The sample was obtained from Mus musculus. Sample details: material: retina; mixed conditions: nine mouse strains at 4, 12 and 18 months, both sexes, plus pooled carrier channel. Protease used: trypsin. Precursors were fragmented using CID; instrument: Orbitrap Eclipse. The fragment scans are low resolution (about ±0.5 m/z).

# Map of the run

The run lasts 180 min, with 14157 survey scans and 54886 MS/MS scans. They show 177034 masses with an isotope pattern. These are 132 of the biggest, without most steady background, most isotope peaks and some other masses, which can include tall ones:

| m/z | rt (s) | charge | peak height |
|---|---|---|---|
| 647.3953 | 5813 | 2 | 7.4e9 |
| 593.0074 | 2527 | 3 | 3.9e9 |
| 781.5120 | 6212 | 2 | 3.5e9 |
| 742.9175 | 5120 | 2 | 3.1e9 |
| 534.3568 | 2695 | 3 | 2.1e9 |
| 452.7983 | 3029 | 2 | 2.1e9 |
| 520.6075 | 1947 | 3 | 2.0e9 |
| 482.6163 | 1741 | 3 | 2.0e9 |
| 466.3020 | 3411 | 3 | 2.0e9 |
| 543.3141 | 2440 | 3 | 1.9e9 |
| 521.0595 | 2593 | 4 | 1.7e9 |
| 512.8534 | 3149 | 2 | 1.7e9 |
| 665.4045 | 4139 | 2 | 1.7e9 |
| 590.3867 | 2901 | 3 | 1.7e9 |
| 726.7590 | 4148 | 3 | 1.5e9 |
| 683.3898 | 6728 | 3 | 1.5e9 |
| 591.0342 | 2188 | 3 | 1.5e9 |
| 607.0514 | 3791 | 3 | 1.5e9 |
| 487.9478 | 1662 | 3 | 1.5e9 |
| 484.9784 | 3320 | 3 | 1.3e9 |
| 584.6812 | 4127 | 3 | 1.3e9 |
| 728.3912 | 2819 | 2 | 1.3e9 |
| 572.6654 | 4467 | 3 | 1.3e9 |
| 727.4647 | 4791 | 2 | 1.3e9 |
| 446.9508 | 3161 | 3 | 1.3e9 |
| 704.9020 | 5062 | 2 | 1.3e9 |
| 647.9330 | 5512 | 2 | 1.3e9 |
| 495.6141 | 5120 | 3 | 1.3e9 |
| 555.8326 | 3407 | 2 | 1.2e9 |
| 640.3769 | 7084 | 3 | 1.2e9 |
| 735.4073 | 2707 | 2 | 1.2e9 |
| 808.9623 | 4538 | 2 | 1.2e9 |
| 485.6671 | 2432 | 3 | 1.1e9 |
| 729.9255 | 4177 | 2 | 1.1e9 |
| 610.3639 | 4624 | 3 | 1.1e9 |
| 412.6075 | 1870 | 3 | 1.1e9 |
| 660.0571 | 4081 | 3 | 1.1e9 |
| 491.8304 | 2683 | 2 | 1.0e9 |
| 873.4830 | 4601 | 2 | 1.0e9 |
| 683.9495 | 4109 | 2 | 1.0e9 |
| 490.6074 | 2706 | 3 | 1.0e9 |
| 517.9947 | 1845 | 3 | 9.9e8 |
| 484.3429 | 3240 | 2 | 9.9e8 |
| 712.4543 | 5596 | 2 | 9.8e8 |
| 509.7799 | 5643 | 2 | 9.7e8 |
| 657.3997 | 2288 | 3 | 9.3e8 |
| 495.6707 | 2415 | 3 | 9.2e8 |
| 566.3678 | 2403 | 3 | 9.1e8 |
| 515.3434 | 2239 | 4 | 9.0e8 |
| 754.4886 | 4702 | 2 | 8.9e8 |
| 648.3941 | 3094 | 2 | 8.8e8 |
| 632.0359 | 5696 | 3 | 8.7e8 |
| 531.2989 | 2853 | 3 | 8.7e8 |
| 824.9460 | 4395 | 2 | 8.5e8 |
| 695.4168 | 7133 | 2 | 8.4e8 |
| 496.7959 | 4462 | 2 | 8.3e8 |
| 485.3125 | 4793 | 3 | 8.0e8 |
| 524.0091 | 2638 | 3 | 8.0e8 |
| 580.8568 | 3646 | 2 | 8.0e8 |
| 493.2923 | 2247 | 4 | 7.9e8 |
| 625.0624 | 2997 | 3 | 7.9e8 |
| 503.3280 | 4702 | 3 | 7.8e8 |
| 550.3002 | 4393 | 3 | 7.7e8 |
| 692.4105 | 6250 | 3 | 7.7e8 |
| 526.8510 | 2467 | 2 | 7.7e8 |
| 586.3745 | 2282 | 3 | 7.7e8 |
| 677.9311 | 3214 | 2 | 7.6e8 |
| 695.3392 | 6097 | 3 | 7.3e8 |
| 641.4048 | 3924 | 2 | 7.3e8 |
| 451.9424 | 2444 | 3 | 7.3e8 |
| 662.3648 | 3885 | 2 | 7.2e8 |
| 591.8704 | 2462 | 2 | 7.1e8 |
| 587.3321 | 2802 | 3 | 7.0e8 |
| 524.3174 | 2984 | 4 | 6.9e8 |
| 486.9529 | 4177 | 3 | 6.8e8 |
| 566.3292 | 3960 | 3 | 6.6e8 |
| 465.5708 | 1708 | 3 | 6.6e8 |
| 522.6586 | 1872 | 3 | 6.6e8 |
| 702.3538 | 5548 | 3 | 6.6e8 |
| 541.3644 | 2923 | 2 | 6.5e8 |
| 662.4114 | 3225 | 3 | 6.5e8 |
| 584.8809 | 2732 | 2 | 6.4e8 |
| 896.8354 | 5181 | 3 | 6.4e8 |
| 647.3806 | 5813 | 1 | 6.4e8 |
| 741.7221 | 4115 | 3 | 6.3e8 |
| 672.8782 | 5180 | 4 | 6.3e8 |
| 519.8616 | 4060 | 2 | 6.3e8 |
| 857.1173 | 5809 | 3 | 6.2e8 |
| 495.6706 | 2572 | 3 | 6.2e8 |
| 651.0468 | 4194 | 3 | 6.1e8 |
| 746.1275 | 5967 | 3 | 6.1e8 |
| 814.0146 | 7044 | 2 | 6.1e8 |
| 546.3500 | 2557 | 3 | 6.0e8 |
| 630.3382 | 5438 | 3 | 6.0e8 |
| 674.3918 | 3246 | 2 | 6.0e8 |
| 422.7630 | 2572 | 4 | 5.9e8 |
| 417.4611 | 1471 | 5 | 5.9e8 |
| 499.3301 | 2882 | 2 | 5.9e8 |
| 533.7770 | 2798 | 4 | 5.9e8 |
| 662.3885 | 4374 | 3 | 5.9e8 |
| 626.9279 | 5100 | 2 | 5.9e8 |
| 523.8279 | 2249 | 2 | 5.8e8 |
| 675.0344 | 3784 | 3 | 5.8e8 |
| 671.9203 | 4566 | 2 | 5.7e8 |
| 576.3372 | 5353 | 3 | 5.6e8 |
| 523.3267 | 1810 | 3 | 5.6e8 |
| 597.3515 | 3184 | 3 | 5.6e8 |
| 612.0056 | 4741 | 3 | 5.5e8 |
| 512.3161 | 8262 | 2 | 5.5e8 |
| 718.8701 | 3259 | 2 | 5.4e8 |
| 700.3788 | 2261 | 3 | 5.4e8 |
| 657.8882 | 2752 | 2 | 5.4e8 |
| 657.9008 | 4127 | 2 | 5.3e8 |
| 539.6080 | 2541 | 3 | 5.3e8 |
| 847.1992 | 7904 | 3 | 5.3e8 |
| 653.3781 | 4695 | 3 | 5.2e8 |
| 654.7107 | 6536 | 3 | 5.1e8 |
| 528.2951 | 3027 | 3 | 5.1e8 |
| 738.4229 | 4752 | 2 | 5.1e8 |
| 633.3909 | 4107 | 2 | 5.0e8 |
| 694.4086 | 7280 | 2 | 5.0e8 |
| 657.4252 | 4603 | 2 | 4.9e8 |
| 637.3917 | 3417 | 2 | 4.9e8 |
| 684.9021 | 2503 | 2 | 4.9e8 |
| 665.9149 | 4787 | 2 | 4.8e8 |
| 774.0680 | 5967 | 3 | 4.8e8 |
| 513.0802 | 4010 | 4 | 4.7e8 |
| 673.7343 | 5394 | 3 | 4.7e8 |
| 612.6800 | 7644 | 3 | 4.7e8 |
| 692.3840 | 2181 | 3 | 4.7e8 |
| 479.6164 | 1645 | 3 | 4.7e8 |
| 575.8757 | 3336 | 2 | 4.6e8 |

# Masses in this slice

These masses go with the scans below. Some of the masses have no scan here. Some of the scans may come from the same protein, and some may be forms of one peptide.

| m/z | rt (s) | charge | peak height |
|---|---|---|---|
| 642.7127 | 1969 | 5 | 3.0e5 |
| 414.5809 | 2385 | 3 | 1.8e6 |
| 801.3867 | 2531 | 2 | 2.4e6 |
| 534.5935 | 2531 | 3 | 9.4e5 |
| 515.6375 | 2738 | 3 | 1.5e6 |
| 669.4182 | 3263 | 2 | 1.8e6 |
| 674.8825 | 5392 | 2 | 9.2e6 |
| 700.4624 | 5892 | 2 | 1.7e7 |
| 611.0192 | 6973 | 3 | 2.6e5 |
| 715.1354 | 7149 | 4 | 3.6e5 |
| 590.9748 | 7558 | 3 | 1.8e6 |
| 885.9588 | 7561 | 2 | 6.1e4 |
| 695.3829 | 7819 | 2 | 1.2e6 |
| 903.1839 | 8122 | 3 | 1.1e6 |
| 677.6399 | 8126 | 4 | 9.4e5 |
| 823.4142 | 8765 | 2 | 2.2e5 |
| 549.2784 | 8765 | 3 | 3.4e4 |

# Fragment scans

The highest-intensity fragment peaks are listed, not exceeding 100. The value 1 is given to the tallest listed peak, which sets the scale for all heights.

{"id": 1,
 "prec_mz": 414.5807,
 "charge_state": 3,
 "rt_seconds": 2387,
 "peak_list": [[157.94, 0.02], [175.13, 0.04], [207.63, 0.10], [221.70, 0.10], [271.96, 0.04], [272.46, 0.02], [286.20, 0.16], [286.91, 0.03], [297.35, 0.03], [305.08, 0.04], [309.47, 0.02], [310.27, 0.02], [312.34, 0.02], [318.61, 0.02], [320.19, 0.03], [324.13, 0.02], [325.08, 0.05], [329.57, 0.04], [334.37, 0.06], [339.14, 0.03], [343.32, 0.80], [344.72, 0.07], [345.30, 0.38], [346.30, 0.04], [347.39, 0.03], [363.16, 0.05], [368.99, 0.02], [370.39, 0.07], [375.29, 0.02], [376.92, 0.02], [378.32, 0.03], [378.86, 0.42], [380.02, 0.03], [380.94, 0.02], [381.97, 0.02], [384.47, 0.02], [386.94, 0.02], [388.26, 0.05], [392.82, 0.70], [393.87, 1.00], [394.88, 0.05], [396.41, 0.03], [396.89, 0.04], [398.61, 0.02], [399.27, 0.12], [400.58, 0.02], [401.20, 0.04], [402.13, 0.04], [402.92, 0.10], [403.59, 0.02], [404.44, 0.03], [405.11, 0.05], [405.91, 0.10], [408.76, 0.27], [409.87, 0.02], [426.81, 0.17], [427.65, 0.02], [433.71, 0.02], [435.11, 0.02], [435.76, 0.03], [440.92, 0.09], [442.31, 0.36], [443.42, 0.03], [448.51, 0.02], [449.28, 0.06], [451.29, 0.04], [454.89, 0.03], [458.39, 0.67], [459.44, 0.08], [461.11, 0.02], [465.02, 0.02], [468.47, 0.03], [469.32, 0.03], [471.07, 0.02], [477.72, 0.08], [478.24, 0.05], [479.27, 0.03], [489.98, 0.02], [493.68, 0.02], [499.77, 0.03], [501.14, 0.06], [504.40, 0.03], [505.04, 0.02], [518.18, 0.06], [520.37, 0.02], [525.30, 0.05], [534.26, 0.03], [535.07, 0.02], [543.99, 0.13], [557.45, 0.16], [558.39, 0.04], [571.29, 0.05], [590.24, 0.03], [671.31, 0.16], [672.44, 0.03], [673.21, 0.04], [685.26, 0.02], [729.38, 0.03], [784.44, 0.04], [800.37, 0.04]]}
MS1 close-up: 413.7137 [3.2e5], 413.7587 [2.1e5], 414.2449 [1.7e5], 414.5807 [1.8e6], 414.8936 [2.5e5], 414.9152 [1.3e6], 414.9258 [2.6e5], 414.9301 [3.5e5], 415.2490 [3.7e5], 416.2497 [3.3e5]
Interpreted peaks:
y1 +R	175.13
y3 +GI	345.30
y4 +I	458.39
y5 +V	557.45
b1 +(tmtpro)-H	442.31
b1^2	221.70
b2 +E	571.29
b2^2	286.20
b3^2 +N	343.32
b4 +V	784.44
b4^2	392.82
precursor-18^3	408.76
b1+i	443.42
y4+i	459.44
y5+i	558.39
Hits:
#1 (tmtpro)-HENVIGIR (99%)

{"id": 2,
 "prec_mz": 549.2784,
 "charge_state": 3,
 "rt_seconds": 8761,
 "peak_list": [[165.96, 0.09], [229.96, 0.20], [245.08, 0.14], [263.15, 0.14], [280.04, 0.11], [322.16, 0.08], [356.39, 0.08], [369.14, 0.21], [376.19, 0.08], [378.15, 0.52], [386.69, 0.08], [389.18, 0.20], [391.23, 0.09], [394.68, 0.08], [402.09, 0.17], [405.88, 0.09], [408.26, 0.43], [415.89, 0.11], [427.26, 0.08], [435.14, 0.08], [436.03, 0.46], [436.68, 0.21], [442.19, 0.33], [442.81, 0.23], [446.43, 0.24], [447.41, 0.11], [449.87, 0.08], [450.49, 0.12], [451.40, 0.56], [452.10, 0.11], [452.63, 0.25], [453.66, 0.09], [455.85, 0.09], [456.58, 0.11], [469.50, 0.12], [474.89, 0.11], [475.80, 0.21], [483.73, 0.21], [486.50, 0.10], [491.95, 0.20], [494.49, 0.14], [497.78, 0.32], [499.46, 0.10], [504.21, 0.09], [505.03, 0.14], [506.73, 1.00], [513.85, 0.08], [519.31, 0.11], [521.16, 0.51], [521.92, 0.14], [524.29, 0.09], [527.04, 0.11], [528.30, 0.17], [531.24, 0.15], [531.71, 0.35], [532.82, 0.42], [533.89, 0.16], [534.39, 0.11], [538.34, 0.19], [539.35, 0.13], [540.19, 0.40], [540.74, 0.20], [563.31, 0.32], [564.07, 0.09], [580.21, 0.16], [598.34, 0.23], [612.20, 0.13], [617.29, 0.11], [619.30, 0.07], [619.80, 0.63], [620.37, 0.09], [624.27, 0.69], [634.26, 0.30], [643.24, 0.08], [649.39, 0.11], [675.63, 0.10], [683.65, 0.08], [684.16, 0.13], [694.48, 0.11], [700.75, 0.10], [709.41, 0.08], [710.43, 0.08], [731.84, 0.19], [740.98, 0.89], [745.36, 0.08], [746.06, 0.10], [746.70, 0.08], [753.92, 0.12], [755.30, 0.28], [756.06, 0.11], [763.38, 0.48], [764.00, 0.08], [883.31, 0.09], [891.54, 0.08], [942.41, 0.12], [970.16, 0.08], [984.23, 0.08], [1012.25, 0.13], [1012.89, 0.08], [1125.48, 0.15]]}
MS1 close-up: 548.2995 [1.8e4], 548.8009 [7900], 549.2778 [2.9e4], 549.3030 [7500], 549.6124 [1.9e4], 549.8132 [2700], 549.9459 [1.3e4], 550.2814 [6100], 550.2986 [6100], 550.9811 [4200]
Interpreted peaks:
y1 +F	165.96
y2 +N	280.04
y3 +Q	408.26
y4 +I	521.16
y5 +I	634.26
y6 +E	763.38
y7 +Q	891.54
b3 +(tmtpro)-FGD	624.27
b4 +M	755.30
b4^2	378.15
b5 +Q	883.31
b5^2	442.19
b6^2 +E	506.73
b7 +I	1125.48
b7^2	563.31
b8^2 +I	619.80
b9^2 +Q	683.65
b10^2 +N	740.98
y4-17	504.21
b6-18^2	497.78
Hits:
#1 (tmtpro)-FGDMQEIIQNF (99%)

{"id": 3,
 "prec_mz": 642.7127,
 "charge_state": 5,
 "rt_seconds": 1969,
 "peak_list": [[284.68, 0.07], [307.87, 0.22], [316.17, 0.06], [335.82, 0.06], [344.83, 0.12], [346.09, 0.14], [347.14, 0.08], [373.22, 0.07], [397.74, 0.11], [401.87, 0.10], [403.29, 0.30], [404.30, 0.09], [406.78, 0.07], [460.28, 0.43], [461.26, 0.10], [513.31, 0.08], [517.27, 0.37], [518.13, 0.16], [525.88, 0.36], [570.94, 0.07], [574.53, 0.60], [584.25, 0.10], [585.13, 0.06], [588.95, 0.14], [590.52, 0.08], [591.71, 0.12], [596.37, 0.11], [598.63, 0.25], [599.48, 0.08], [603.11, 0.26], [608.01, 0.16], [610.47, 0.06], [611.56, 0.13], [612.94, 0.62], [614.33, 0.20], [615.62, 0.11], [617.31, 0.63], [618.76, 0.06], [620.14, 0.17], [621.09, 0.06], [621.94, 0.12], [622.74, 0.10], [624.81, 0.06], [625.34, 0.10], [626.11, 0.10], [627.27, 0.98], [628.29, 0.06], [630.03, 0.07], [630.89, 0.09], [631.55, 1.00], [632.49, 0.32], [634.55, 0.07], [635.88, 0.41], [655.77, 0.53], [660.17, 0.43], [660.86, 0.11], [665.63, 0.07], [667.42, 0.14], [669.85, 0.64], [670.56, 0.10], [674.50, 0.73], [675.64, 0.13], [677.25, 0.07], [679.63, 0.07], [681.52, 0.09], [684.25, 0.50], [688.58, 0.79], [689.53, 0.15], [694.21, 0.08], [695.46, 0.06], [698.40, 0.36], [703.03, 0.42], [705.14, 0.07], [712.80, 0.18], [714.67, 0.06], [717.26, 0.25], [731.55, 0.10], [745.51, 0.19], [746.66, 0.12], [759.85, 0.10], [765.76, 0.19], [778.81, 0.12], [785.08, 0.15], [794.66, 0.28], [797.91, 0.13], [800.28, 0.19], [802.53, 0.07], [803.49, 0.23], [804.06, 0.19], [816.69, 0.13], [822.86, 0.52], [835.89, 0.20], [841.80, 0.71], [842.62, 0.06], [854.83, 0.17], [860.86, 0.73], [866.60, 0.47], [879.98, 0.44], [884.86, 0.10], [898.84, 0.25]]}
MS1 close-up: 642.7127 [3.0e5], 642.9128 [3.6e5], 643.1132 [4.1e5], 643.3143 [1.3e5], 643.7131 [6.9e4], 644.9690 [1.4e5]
Interpreted peaks:
y5	403.29
y6 +G	460.28
y7 +G	517.27
y8 +G	574.53
y9 +G	631.55
y10 +G	688.58
y11 +G	745.51
y12 +G	802.53
b24^3	822.86
b25^3 +G	841.80
b26^3 +G	860.86
b3 or y9-17	614.33
y5+i	404.30
y6+i	461.26
y7+i	518.13
y9+i	632.49
y10+i	689.53
Hits:
#1 (tmtpro)-AHTPTPGIYMGRPTHSGGGGGGGGGGGGGGGGGGR (99%)

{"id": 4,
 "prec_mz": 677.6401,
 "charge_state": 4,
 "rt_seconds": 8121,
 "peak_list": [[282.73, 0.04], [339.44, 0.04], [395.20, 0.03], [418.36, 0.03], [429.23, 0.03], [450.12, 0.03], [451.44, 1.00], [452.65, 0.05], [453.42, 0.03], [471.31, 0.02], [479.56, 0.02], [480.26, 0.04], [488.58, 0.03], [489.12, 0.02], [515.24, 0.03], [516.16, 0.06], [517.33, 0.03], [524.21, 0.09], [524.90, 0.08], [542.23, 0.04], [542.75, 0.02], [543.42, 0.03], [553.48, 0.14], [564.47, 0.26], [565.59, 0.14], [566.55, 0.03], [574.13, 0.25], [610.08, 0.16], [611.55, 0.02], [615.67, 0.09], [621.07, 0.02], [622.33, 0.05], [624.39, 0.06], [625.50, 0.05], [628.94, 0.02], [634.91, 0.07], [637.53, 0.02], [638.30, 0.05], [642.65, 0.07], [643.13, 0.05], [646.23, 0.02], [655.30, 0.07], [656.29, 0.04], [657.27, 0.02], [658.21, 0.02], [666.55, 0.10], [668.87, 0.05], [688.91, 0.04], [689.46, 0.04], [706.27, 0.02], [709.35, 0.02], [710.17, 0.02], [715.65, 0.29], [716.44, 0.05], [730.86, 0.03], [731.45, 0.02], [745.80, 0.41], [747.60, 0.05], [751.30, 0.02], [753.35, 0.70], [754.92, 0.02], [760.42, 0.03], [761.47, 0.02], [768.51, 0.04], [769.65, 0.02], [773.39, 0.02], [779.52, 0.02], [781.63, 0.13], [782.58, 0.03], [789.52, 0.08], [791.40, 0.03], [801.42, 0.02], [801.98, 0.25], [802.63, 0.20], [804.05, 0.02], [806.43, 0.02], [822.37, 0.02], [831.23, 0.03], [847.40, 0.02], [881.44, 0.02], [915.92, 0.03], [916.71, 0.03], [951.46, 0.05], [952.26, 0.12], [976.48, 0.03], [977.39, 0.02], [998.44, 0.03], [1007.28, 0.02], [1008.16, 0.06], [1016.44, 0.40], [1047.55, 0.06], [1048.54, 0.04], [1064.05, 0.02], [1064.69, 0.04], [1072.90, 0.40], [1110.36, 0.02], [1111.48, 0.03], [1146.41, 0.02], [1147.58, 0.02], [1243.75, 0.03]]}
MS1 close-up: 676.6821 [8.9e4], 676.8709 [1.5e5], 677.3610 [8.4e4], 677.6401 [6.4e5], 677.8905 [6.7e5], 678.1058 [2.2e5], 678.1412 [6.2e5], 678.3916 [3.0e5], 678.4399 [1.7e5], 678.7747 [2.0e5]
Interpreted peaks:
y1 +K(tmtpro)	451.44
y2 +L	564.47
y4 +EL	806.43
y7^2 +NNA	553.48
y8^2 +L	610.08
y9^2 +I	666.55
y11^2 +TE	781.63
y12^2 +V	831.23
b1 +(tmtpro)-I	418.36
b4 +VEN	760.42
b6 +SE	976.48
b7 +A	1047.55
b7^2	524.21
b8^2 +V	574.13
b11^2 +TEI	745.80
b12^2 +L	801.98
b16^2	1016.44
b17^2 +L	1072.90
y4-17	789.52
b9-18^2	615.67
b6+i	977.39
b7+i	1048.54
Hits:
#1 (tmtpro)-IVENSEAVTEILNNAELLK(tmtpro) (99%)

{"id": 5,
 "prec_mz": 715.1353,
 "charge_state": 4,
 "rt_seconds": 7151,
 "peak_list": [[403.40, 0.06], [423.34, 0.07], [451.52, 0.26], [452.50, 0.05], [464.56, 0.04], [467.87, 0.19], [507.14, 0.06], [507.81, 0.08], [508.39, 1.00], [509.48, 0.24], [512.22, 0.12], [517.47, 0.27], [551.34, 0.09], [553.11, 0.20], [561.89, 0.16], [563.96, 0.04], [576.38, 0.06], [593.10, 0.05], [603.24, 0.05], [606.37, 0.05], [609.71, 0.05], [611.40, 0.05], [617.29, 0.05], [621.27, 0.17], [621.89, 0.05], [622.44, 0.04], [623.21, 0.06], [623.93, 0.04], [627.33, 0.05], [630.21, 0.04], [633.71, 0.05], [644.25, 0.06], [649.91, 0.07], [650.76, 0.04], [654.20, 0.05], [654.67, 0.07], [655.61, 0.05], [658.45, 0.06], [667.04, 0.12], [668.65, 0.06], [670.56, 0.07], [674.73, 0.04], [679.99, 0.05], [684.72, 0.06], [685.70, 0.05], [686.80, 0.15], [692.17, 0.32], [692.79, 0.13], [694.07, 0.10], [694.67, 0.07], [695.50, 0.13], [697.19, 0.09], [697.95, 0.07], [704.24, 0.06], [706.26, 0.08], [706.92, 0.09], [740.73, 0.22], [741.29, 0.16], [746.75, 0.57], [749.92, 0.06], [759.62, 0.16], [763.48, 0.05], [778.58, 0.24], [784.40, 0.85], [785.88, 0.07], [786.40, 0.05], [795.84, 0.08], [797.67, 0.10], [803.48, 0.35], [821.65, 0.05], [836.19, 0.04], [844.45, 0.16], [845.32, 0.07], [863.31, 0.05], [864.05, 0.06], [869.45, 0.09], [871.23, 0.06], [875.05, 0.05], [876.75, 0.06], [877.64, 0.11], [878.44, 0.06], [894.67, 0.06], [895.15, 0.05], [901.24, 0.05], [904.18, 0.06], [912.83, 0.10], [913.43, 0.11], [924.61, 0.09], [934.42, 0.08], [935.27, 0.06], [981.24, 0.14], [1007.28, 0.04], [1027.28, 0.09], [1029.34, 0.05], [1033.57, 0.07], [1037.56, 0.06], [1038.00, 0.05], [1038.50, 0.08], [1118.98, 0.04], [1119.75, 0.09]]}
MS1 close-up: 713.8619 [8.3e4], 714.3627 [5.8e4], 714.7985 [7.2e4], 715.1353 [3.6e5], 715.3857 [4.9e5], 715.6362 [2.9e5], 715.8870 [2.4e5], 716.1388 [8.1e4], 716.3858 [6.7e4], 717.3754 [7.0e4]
Interpreted peaks:
y1 +K(tmtpro)	451.52
y2 +G	508.39
y3 +L	621.27
y4 +Y	784.40
y10^2	706.26
y13^2 +NNN	877.64
y14^2 +A	913.43
b2 +(tmtpro)-MD	551.34
b5 +PTN	863.31
b6 +A	934.42
b7 +V	1033.57
b10^2 +ANN	667.04
b12^2 +NA	759.62
b14^2 +AV	844.45
b15^2 +C(cam)	924.61
b16^2 +L	981.24
y1+i	452.50
y2+i	509.48
b6+i	935.27
Hits:
#1 (tmtpro)-MDPTNAVANNNAAVC(cam)LLYLGK(tmtpro) (99%)

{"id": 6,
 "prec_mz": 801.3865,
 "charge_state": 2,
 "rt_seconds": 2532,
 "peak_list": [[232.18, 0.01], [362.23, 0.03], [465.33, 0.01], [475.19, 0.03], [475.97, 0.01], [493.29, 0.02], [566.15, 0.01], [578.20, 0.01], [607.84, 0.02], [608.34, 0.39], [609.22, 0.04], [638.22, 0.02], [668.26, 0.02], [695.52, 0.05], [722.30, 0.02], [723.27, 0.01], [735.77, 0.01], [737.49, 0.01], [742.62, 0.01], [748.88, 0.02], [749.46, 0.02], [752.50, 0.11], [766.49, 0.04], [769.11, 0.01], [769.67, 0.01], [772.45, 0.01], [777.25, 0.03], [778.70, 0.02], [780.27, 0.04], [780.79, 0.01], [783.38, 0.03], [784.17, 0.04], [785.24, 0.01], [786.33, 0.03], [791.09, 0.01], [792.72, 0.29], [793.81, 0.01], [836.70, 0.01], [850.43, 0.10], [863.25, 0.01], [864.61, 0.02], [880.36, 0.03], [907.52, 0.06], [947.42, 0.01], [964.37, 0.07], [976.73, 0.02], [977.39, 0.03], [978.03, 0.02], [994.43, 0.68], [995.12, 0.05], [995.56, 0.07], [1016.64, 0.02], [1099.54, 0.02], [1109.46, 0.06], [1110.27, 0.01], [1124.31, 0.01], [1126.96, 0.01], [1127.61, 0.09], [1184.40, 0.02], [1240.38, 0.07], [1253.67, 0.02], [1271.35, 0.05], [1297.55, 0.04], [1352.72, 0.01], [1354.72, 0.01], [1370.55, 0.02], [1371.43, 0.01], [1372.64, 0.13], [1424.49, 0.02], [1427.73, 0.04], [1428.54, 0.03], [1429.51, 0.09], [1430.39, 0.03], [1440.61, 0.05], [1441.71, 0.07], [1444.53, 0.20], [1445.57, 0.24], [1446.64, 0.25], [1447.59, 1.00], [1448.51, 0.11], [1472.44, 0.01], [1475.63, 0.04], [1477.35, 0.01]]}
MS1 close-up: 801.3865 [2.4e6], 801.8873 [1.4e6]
Interpreted peaks:
y7	695.52
y8 +G	752.50
y9 +Q	880.36
y10 +N	994.43
y12 +MD	1240.38
b1 +(tmtpro)-G	362.23
b2 +M	493.29
b3 +D	608.34
b4 +N	722.30
b5 +Q	850.43
b6 +G	907.52
b7 +G	964.37
b8 +Y	1127.61
b12	1427.73
y10-17	977.39
b10-18	1253.67
a8	1099.54
precursor-18^2	792.72
b3+i	609.22
b4+i	723.27
b12+i	1428.54
Hits:
#1 (tmtpro)-GMDNQGGYGSVGR (99%)

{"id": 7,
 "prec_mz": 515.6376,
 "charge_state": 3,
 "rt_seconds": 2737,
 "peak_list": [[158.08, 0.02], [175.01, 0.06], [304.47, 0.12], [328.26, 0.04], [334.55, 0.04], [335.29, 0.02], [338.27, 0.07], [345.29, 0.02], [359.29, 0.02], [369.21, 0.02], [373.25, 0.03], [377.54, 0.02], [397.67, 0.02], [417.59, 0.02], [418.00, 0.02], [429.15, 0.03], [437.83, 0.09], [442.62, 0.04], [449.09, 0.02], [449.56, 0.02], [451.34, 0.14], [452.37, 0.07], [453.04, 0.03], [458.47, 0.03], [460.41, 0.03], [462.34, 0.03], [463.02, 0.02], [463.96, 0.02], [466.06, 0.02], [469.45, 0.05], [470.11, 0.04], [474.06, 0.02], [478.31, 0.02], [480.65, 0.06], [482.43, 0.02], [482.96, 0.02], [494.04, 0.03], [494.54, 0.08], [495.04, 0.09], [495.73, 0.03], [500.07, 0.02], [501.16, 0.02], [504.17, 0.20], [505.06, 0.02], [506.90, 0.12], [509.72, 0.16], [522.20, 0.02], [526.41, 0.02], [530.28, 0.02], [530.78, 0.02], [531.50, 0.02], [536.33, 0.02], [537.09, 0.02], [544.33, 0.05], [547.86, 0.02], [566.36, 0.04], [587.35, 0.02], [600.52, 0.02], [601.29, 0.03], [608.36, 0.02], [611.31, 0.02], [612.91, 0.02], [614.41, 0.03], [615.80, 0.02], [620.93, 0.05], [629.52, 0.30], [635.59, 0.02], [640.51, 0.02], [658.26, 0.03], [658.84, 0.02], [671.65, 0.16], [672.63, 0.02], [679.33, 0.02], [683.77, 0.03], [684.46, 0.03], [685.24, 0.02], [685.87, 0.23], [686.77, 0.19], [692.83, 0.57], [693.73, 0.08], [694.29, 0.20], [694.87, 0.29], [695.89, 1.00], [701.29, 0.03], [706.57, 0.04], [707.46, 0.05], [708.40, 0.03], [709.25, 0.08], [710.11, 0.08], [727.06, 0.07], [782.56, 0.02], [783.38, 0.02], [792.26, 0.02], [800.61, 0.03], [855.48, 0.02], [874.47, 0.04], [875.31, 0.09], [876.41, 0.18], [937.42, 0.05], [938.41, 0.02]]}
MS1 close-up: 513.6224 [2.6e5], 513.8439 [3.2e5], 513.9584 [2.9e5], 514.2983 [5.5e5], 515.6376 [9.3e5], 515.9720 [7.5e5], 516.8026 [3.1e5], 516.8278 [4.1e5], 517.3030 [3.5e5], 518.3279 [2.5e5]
Against scan 1, the neutral mass is about 303.17 Da heavier. Recurring here: that scan's y1. Shifted by that mass, divided by the ion's charge: scan 1's b2 to 874.47 (b4 here), b2^2 to 437.83 (b4^2 here), b3^2 to 495.04 (b5^2 here), b4^2 to 544.33 (b6^2 here).
Interpreted peaks:
y1 +R	175.01
y6	671.65
y7 +E	800.61
y8 +H	937.42
y8^2	469.45
b4	874.47
b4^2	437.83
b5^2 +N	495.04
b6^2 +V	544.33
b8^2 +IG	629.52
b9^2 +I	685.87
precursor-18^3	509.72
y6+i	672.63
y8+i	938.41
Hits:
#1 (tmtpro)-FRHENVIGIR (99%)

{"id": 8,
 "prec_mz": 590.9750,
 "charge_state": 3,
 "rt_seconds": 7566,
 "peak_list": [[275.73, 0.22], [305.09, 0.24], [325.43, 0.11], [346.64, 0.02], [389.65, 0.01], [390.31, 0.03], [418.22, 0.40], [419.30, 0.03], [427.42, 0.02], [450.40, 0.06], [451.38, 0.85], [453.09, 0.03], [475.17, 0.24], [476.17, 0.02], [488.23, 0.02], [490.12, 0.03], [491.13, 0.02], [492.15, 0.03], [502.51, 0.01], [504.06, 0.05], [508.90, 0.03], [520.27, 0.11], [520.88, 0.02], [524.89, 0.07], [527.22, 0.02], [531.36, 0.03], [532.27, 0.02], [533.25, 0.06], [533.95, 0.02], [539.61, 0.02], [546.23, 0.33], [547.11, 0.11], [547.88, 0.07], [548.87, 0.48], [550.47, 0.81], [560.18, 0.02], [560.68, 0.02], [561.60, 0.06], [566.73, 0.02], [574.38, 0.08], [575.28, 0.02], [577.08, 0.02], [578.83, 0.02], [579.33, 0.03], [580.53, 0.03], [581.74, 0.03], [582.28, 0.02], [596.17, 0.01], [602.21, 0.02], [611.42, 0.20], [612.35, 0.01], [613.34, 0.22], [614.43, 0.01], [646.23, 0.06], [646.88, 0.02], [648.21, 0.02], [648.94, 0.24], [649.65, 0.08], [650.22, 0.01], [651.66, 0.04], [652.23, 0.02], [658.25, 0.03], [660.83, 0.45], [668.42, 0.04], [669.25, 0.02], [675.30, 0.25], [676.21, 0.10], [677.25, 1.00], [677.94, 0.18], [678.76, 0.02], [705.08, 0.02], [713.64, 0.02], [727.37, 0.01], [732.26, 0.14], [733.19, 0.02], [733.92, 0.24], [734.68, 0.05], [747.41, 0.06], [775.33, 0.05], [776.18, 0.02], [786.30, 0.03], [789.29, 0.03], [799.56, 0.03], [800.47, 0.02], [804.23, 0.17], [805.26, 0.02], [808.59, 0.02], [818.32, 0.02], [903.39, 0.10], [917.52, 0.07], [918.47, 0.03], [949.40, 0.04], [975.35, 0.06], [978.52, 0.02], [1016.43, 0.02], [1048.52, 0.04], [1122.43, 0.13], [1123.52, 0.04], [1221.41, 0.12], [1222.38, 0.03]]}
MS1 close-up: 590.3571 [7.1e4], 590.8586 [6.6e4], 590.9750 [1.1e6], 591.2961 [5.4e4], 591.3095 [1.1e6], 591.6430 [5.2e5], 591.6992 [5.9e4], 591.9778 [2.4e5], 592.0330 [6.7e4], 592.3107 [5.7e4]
Interpreted peaks:
y1 +K(tmtpro)	451.38
y2 +V	550.47
y2^2	275.73
y3^2 +V	325.43
y7^2	520.27
y8^2 +G	548.87
y9^2 +E	613.34
y10^2 +A	648.94
y11^2 +G	677.25
y12^2 +L	733.92
y13^2 +M	799.56
b2 +(ac)-MM	305.09
b3 +L	418.22
b4 +G	475.17
b5 +A	546.23
b6 +E	675.30
b7 +G	732.26
b8 +G	789.29
b10 +EG	975.35
b11 +F	1122.43
b12 +V	1221.41
b12^2	611.42
b13^2 +V	660.83
b3+i	419.30
b4+i	476.17
b5+i	547.11
b6+i	676.21
b7+i	733.19
b11+i	1123.52
b12+i	1222.38
Hits:
#1 (ac)-MMLGAEGGEGFVVK(tmtpro) (99%)

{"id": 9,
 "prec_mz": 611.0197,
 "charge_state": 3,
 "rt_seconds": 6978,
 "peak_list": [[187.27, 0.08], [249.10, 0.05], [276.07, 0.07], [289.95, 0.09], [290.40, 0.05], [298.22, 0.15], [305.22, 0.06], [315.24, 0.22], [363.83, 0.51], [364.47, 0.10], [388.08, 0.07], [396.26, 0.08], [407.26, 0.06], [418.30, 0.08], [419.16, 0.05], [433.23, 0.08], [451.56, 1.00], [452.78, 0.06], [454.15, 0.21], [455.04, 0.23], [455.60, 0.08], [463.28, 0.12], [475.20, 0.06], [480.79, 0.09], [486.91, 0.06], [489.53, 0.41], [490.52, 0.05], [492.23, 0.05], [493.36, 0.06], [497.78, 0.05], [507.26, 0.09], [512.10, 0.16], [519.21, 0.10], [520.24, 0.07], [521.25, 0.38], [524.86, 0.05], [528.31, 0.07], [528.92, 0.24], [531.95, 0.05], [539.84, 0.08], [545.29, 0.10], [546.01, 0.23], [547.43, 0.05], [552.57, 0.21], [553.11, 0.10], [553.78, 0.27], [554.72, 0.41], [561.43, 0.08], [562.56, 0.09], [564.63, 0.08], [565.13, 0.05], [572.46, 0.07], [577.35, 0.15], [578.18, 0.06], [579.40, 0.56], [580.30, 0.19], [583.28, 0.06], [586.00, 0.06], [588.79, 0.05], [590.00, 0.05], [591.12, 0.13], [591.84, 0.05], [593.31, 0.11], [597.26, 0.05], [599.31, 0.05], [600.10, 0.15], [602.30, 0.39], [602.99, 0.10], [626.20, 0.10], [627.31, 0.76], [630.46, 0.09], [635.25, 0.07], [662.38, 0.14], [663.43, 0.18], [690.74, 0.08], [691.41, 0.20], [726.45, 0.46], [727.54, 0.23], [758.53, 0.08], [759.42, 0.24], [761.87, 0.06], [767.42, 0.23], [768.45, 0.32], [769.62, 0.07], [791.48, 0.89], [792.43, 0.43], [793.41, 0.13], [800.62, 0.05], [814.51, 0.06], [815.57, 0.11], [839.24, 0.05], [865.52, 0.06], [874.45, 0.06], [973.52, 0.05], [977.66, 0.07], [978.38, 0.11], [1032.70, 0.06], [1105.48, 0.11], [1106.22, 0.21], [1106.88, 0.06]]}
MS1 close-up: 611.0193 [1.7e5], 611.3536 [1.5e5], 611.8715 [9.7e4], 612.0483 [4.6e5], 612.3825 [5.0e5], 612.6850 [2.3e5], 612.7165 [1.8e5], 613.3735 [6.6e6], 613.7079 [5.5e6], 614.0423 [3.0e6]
Interpreted peaks:
y1 +K(tmtpro)	451.56
y2 +Q	579.40
y3 +F	726.45
y3^2	363.83
b1 +(tmtpro)-L	418.30
b3 +ML	662.38
b4 +E	791.48
b4^2	396.26
b5 +W	977.66
b5^2	489.53
b6 +Q	1105.48
b6^2	553.78
b7^2 +F	627.31
y2-18	561.43
y5^2 or a2	521.25
y2+i	580.30
y3+i	727.54
b4+i	792.43
Hits:
#1 (tmtpro)-LMLEWQFQK(tmtpro) (99%)

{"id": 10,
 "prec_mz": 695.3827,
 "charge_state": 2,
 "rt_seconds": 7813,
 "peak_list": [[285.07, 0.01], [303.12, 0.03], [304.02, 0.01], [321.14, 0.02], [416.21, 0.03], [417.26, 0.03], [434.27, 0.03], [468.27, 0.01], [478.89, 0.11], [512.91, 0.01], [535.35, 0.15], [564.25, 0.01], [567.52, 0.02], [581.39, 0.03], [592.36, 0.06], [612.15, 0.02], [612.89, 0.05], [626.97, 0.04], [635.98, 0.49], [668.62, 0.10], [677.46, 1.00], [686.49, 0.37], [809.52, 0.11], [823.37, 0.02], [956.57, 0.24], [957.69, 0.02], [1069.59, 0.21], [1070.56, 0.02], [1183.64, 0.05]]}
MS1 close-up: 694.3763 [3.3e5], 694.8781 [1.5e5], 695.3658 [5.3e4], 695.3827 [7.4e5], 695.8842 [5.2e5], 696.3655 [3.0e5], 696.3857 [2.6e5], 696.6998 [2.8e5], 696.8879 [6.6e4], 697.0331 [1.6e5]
Interpreted peaks:
y3 +NST	321.14
y4 +L	434.27
y5 +F	581.39
b1 +(tmtpro)-Y	468.27
b4 +VEL	809.52
b5 +F	956.57
b6 +L	1069.59
b7 +N	1183.64
y3-18	303.12
y4-18	416.21
y4-17	417.26
y6-17	677.46
a3	668.62
precursor-18^2	686.49
b5+i	957.69
b6+i	1070.56
Hits:
#1 (tmtpro)-YVELFLNST (99%)

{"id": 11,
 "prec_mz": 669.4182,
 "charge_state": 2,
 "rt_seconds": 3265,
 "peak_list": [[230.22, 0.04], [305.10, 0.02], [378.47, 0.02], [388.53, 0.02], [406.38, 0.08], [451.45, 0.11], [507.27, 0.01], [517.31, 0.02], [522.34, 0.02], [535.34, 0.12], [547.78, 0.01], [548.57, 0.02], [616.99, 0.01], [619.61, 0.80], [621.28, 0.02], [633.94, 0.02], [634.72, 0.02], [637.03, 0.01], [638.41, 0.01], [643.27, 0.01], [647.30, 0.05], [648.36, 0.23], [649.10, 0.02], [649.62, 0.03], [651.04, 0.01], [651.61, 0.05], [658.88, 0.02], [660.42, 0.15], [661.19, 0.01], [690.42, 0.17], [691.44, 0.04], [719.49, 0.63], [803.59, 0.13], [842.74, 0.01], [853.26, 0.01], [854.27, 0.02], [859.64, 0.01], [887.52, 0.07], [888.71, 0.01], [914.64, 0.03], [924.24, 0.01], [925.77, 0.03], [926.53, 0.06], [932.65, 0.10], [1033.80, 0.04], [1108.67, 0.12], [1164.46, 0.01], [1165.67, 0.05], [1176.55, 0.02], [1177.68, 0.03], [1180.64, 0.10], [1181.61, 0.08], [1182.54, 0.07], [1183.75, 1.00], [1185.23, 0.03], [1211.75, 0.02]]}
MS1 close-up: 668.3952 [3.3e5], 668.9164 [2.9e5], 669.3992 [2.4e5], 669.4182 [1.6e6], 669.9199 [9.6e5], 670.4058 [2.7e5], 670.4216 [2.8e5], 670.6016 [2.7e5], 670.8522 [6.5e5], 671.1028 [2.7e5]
Interpreted peaks:
y1 +K(tmtpro)	451.45
y3 +PA	619.61
y4 +A	690.42
y5 +L	803.59
y6 +E	932.65
b1 +(tmtpro)-T	406.38
b2 +E	535.34
b3 +L	648.36
b4 +A	719.49
b6 +PA	887.52
y6-18	914.64
precursor-18^2	660.42
b6+i	888.71
Hits:
#1 (tmtpro)-TELAPAK(tmtpro) (99%)

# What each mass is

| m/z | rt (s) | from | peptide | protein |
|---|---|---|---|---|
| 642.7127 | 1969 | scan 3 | (tmtpro)-AHTPTPGIYMGRPTHSGGGGGGGGGGGGGGGGGGR | a variant or close relative of Tra2a |
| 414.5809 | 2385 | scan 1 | (tmtpro)-HENVIGIR | Mapk3 |
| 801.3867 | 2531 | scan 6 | (tmtpro)-GMDNQGGYGSVGR | Hnrnph3 |
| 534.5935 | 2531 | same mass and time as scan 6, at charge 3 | (tmtpro)-GMDNQGGYGSVGR | Hnrnph3 |
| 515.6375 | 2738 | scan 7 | (tmtpro)-FRHENVIGIR | Mapk3 |
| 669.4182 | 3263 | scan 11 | (tmtpro)-TELAPAK(tmtpro) | Map4 |
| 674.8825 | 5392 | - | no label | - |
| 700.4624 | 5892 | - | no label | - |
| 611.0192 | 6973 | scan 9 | (tmtpro)-LMLEWQFQK(tmtpro) | Afdn |
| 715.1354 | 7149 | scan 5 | (tmtpro)-MDPTNAVANNNAAVC(cam)LLYLGK(tmtpro) | Trappc12 |
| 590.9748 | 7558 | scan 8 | (ac)-MMLGAEGGEGFVVK(tmtpro) | Hnrnph1 |
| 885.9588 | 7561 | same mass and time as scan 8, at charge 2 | (ac)-MMLGAEGGEGFVVK(tmtpro) | Hnrnph1 |
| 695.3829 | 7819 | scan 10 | (tmtpro)-YVELFLNST | Hnrnph1 (or a close relative) |
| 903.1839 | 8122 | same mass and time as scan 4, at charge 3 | (tmtpro)-IVENSEAVTEILNNAELLK(tmtpro) | Psmd5 |
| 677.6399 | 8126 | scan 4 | (tmtpro)-IVENSEAVTEILNNAELLK(tmtpro) | Psmd5 |
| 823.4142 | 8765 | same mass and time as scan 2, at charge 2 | (tmtpro)-FGDMQEIIQNF | Ndrg2 |
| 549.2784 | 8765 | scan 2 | (tmtpro)-FGDMQEIIQNF | Ndrg2 |

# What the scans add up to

- Scans 1 and 7: 2 peptides of Mitogen-activated protein kinase 3 (Mapk3, Q63844). These scans cover residues 96-105 of its 380 residues.
- Scans 8 and 10: 2 peptides of Heterogeneous nuclear ribonucleoprotein H (Hnrnph1, O35737). These scans cover residues 1-14 and 356-364 of its 449 residues. 1 of the peptides could also come from a close relative.